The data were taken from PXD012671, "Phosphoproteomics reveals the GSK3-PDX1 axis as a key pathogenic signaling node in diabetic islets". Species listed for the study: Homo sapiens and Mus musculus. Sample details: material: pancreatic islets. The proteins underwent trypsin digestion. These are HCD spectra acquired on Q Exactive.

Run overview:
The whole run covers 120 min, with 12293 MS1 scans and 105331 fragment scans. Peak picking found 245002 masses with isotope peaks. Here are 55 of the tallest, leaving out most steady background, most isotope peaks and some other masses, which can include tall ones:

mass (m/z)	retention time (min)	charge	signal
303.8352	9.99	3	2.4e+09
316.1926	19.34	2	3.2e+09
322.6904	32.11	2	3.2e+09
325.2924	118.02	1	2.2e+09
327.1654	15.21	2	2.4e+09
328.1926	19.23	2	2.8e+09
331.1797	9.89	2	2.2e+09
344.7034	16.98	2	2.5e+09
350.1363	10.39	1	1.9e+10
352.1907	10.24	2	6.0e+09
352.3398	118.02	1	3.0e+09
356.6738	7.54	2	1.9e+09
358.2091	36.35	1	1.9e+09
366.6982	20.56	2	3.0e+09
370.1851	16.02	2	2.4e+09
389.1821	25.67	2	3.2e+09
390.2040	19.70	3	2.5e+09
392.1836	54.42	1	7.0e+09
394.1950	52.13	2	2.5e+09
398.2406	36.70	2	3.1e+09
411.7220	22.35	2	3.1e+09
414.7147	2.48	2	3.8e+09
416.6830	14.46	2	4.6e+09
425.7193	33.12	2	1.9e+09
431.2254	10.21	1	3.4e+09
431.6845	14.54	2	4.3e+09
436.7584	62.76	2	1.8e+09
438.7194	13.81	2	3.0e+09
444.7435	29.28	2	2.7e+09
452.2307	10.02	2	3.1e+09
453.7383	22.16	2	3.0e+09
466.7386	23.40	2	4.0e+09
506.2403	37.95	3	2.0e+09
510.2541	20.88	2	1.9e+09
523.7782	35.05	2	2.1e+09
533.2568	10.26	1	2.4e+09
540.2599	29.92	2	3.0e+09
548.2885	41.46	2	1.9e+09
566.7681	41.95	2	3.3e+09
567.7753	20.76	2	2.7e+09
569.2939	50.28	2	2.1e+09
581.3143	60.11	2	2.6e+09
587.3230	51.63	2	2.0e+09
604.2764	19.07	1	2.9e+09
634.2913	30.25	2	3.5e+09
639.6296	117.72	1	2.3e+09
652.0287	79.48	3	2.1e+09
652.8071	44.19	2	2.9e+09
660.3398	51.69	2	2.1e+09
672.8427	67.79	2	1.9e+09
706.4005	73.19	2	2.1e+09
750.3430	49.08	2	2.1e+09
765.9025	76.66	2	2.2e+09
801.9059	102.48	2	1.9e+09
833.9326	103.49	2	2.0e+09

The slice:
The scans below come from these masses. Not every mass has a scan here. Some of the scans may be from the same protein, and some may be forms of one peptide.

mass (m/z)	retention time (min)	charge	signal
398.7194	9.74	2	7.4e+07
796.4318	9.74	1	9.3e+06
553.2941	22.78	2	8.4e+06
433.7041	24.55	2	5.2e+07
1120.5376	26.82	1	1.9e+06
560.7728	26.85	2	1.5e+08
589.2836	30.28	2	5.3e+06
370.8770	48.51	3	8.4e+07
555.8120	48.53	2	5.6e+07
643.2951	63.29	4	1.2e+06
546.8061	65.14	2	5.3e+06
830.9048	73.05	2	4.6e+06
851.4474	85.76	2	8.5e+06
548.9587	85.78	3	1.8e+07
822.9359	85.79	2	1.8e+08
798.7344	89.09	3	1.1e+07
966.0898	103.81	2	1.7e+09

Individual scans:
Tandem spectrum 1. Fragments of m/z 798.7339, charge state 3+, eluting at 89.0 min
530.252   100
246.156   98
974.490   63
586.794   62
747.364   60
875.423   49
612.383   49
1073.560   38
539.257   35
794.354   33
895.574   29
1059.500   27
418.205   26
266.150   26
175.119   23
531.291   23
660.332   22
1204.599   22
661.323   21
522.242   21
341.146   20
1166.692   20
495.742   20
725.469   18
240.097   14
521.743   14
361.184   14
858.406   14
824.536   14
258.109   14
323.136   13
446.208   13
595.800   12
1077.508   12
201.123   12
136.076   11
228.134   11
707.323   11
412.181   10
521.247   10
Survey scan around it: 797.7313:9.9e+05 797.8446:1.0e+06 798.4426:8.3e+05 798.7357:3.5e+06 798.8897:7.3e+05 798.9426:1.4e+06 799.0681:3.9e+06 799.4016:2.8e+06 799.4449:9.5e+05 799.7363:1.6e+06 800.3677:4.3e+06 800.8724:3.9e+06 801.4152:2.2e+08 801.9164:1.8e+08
Matches:
1) NGNHVANSPVSIMVVQSEIGDAR: 0.99
Marked peaks: y1 175.119 | y2 246.156 | y3 361.184 | y4 418.205 | y5 531.291 | y5^2+ 266.150 | y6 660.332 | y7 747.364 | y8 875.423 | y9 974.490 | y10 1073.560 | y11 1204.599 | b5 522.242 | b7 707.323 | b8 794.354 | b9^2+ 446.208 | b10^2+ 495.742 | b11 1077.508 | b11^2+ 539.257 | b12^2+ 595.800 | b13^2+ 661.323 | b11-H2O 1059.500 | b11-H2O^2+ 530.252 | b12-H2O^2+ 586.794 | SI internal 201.123 | VQ internal 228.134

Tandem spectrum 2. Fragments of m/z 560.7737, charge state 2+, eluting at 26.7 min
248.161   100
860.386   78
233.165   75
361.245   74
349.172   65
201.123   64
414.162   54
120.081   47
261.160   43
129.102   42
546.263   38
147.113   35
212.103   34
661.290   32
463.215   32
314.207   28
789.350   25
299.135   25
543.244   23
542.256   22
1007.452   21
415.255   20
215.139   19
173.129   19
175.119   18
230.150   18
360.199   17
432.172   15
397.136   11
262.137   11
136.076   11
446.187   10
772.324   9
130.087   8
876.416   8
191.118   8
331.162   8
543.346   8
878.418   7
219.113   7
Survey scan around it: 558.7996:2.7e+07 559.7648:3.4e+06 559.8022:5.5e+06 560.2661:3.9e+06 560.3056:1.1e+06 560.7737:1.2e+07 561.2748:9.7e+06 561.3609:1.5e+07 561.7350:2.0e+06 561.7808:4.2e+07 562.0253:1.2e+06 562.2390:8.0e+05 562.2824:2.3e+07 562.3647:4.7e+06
Matches:
1) IFAQDGEGQR: 0.99
Marked peaks: y1 175.119 | y3 360.199 | y5 546.263 | y6 661.290 | y7 789.350 | y8 860.386 | y9 1007.452 | b2 261.160 | y7-NH3 772.324 | a2 233.165 | imm(F) 120.081

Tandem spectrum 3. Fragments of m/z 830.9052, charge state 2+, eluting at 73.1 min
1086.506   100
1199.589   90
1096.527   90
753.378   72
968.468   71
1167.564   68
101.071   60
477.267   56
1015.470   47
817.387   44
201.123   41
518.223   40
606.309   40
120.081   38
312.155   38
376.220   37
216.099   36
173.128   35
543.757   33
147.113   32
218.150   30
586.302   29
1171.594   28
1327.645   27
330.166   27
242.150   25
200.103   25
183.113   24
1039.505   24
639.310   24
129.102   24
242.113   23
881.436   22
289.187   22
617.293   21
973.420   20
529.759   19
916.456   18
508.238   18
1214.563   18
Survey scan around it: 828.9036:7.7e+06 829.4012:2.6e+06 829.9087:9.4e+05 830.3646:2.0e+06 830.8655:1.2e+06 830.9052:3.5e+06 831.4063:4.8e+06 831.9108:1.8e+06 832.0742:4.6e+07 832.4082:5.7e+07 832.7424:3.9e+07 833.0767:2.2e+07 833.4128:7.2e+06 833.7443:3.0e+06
Matches:
1) [+57.0215]-SPFEVQVGPEAGMQK: 0.40
2) something else: 0.60
Marked peaks: y1 147.113 | y8 817.387 | y9 916.456 | b2 242.113 | b4 518.223 | b5 617.293 | y1-H2O 129.102 | imm(Q) 101.071 | imm(F) 120.081

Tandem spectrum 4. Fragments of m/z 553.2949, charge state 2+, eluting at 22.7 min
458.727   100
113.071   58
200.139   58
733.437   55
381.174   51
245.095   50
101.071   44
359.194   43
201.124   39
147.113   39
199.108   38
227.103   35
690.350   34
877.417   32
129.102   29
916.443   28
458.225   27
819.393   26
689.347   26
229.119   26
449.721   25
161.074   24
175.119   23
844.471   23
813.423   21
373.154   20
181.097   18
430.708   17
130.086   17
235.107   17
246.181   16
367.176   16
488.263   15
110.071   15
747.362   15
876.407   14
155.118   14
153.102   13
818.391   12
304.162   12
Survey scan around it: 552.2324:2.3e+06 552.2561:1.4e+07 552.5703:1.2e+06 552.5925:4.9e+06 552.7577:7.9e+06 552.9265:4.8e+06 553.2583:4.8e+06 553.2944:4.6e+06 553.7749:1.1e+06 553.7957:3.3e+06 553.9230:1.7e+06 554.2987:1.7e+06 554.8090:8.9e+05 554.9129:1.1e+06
Matches:
1) PM[+15.9949]QPGPHVVK: 0.70
2) P[+15.9949]MQPGPHVVK: 0.25
Same sequence; the site is what is uncertain.
Marked peaks, taking the likeliest candidate: y1 147.113 | y2 246.181 | y7 733.437 | b2 245.095 | b3 373.154 | b7^2+ 381.174 | b8^2+ 430.708 | y1-H2O 129.102 | y1-NH3 130.086 | y8-NH3 844.471 | b2-CH4SO 181.097 | PGPHV internal 488.263 | imm(Q) 101.071 | imm(H) 110.071

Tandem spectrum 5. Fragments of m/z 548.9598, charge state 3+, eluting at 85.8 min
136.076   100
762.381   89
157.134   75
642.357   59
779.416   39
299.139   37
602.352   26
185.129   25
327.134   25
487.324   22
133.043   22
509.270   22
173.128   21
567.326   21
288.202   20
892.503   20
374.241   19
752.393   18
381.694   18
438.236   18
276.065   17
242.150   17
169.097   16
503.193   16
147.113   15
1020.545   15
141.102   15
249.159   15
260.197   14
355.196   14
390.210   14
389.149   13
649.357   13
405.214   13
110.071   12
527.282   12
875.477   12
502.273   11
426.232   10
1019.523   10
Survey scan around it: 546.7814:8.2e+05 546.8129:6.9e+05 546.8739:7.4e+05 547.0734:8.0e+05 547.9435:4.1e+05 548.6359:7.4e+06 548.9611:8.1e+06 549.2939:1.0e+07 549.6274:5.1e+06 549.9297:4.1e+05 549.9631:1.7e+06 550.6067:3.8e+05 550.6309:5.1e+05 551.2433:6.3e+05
Matches:
1) APSVATVGSIC[+57.0215]DLNLK: 0.99
Marked peaks: y1 147.113 | y2 260.197 | y3 374.241 | y4 487.324 | y5 602.352 | y6 762.381 | y6^2+ 381.694 | y7^2+ 438.236 | y9 1019.523 | b2 169.097 | b4 355.196 | b5 426.232 | b6 527.282 | b6-H2O 509.270 | b9-H2O 752.393 | a2 141.102 | IC[+57.0215]D internal 389.149 | C[+57.0215]DLN internal 503.193 | imm(C(cam)) 133.043

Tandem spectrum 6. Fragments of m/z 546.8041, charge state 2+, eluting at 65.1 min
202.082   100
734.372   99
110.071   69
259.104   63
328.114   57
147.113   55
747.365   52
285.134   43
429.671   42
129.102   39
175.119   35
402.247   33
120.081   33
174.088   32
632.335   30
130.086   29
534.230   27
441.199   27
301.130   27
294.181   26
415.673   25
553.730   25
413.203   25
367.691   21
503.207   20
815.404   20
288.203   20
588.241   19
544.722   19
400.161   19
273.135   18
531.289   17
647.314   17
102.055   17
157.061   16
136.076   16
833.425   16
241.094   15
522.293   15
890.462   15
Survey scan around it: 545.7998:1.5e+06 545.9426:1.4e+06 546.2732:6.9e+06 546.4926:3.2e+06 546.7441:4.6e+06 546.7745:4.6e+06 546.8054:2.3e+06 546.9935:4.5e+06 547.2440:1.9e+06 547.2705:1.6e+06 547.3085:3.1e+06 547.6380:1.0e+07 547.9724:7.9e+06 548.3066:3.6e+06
Matches:
1) EVGE[-18.0106]HLVSIK: 0.15
2) E[-18.0106]VGEHLVSIK: 0.15
3) EVGEHLVS[-18.0106]IK: 0.10
4) something else: 0.60
Same sequence; the site is what is uncertain.
Marked peaks, taking the likeliest candidate: y1 147.113 | b5 534.230 | b6 647.314 | b8 833.425 | y1-H2O 129.102 | y1-NH3 130.086 | b8-H2O 815.404 | a1 102.055 | imm(H) 110.071

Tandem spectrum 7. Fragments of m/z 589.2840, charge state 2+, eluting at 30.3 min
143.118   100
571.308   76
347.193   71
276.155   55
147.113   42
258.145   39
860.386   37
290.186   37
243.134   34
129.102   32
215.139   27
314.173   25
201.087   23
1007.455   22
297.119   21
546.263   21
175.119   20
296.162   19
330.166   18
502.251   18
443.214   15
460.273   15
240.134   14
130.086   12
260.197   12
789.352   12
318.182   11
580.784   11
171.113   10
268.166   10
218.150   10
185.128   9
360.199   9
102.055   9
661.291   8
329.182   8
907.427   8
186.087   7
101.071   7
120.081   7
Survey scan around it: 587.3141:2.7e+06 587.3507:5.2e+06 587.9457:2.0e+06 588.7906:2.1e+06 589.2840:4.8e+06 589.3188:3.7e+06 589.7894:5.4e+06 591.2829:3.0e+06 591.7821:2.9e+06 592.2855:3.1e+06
Compared with scan 2, the neutral mass is about 57.02 Da heavier. The peaks in common include scan 2's y1, y3, y5, y6, y7, y8 and y9. Shifted by that mass: scan 2's b2 to 318.182.
Matches:
1) [+57.0215]-IFAQDGEGQR: 0.85
2) something else: 0.15
Marked peaks: y1 175.119 | y3 360.199 | y5 546.263 | y6 661.291 | y7 789.352 | y8 860.386 | y9 1007.455 | b1 171.113 | b2 318.182 | a1 143.118 | a2 290.186 | imm(Q) 101.071 | imm(E) 102.055 | imm(F) 120.081

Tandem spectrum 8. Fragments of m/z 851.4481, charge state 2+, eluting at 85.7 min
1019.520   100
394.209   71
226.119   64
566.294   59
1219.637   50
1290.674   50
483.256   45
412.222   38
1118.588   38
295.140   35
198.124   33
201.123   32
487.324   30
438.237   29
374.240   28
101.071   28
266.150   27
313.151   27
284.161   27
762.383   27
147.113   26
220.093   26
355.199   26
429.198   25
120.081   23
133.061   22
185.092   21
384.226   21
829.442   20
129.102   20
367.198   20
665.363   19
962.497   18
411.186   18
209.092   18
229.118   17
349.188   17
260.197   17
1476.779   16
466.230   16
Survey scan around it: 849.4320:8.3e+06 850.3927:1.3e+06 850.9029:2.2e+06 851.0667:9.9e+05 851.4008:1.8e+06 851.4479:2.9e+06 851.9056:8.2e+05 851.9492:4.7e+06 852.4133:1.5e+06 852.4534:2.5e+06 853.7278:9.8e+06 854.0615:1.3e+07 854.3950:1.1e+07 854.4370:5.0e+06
Relative to scan 5, this peptide measures about 57.02 Da heavier. Shared peaks include scan 5's y1, y2, y3, y4, y6 and y9. Moved by the same mass: scan 5's b2 to 226.119, b4 to 412.222, b5 to 483.256.
Matches:
1) [+57.0215]-APSVATVGSIC[+57.0215]DLNLK: 0.55
2) something else: 0.45
Marked peaks: y1 147.113 | y2 260.197 | y3 374.240 | y4 487.324 | y6 762.383 | y8 962.497 | y9 1019.520 | y10 1118.588 | y11 1219.637 | y12 1290.674 | y14 1476.779 | b2 226.119 | b3 313.151 | b4 412.222 | b5 483.256 | y1-H2O 129.102 | b3-H2O 295.140 | b4-H2O 394.209 | b6-H2O 566.294 | b7-H2O 665.363 | a1 101.071 | a2 198.124 | a4 384.226 | PS internal 185.092 | TV internal 201.123 | DL internal 229.118 | PSV-H2O internal 266.150 | PSV internal 284.161 | PSVA internal 355.199

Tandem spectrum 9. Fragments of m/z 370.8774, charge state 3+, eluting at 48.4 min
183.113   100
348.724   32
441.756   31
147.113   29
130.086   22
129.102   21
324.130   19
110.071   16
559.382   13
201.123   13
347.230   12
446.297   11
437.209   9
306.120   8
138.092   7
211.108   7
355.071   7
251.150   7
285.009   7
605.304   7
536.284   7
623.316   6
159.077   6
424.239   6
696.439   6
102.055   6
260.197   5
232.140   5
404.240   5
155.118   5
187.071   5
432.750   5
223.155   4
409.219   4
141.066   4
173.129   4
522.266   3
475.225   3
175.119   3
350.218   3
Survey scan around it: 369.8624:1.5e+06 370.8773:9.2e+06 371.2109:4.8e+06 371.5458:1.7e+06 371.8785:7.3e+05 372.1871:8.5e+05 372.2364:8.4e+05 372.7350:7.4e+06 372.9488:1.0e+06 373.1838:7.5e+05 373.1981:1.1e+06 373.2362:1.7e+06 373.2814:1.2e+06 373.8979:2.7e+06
Matches:
1) EVGEHLVSIK: 0.99
Marked peaks: y1 147.113 | y2 260.197 | y3 347.230 | y4 446.297 | y5 559.382 | y6 696.439 | y6^2+ 348.724 | y8^2+ 441.756 | y1-H2O 129.102 | y1-NH3 130.086 | y7-H2O^2+ 404.240 | y8-H2O^2+ 432.750 | b2-H2O 211.108 | a1 102.055 | a2 201.123 | GE-CO internal 159.077 | GE internal 187.071 | HL-CO internal 223.155 | HL internal 251.150 | GEH-H2O internal 306.120 | GEH internal 324.130 | HLV internal 350.218 | imm(H) 110.071

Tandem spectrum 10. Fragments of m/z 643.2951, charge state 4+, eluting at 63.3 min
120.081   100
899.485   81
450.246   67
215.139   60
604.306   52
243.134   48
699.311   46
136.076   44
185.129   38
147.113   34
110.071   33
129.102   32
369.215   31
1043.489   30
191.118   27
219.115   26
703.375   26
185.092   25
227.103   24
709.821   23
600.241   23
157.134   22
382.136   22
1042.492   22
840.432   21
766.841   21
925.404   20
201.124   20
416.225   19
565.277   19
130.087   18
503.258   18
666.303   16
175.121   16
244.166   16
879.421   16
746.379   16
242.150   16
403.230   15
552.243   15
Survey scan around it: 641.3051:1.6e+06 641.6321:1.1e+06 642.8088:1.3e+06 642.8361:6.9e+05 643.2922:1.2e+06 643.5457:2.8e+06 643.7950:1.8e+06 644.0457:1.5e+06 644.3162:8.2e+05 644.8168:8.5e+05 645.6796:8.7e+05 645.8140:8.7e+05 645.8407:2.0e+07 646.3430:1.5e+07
Matches:
1) FADEHVPEINSSDMSAHVTSPSGR: 0.99
Marked peaks: y1 175.121 | y4 416.225 | y5 503.258 | y6 604.306 | y7 703.375 | y8 840.432 | y11^2+ 565.277 | y13^2+ 666.303 | y14^2+ 709.821 | y15^2+ 766.841 | b2 219.115 | b5 600.241 | b6 699.311 | b8 925.404 | a2 191.118 | SP internal 185.092 | VT internal 201.124 | EI-CO internal 215.139 | PE internal 227.103 | EI internal 243.134 | DEH internal 382.136 | imm(H) 110.071 | imm(F) 120.081

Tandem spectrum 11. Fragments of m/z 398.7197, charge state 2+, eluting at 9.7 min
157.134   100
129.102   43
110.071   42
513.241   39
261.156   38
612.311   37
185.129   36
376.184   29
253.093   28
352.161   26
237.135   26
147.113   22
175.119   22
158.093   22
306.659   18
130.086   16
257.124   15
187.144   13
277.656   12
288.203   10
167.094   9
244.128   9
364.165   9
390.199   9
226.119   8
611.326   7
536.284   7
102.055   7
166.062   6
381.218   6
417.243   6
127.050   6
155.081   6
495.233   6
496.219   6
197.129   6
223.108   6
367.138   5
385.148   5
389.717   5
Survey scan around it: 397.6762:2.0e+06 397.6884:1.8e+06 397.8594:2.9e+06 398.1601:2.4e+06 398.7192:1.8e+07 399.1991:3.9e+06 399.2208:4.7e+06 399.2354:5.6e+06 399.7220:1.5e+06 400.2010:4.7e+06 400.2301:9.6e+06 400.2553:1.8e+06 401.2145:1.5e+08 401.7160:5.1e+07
Matches:
1) AIVHDNK: 0.99
Marked peaks: y1 147.113 | y2 261.156 | y3 376.184 | y4 513.241 | y4^2+ 257.124 | y5 612.311 | y5^2+ 306.659 | b2 185.129 | b5 536.284 | y1-H2O 129.102 | y1-NH3 130.086 | y2-NH3 244.128 | y4-H2O 495.233 | y4-NH3 496.219 | a2 157.134 | prec-H2O^2+ 389.717 | VH internal 237.135 | HD internal 253.093 | VHD internal 352.161 | HDN internal 367.138 | imm(H) 110.071

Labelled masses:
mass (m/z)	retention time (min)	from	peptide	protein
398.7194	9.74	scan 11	AIVHDNK	FLNB
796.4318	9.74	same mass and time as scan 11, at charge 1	AIVHDNK	FLNB
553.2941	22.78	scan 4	PM[+15.9949]QPGPHVVK (site uncertain)	FLNB
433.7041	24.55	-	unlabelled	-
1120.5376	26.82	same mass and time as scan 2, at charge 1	IFAQDGEGQR	FLNB
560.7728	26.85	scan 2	IFAQDGEGQR	FLNB
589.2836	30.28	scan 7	[+57.0215]-IFAQDGEGQR	FLNB
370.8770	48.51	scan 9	EVGEHLVSIK	FLNB
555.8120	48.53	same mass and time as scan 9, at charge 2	EVGEHLVSIK	FLNB
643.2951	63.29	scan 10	FADEHVPEINSSDMSAHVTSPSGR	a variant or close relative of FLNB
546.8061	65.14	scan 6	EVGE[-18.0106]HLVSIK (only a guess)	FLNB, if the peptide is right
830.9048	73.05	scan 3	[+57.0215]-SPFEVQVGPEAGMQK (only a guess)	FLNB, if the peptide is right
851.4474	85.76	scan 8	[+57.0215]-APSVATVGSIC[+57.0215]DLNLK (uncertain)	FLNB, if the peptide is right
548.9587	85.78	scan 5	APSVATVGSIC[+57.0215]DLNLK	FLNB
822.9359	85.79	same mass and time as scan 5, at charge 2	APSVATVGSIC[+57.0215]DLNLK	FLNB
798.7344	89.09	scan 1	NGNHVANSPVSIMVVQSEIGDAR	FLNB
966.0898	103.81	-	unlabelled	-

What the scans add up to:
- Scans 1, 2, 4, 5, 7, 9, 10 and 11: 7 peptides of Filamin-B (FLNB, O75369) or of its close relatives. Scans 3, 6 and 8 may belong here too.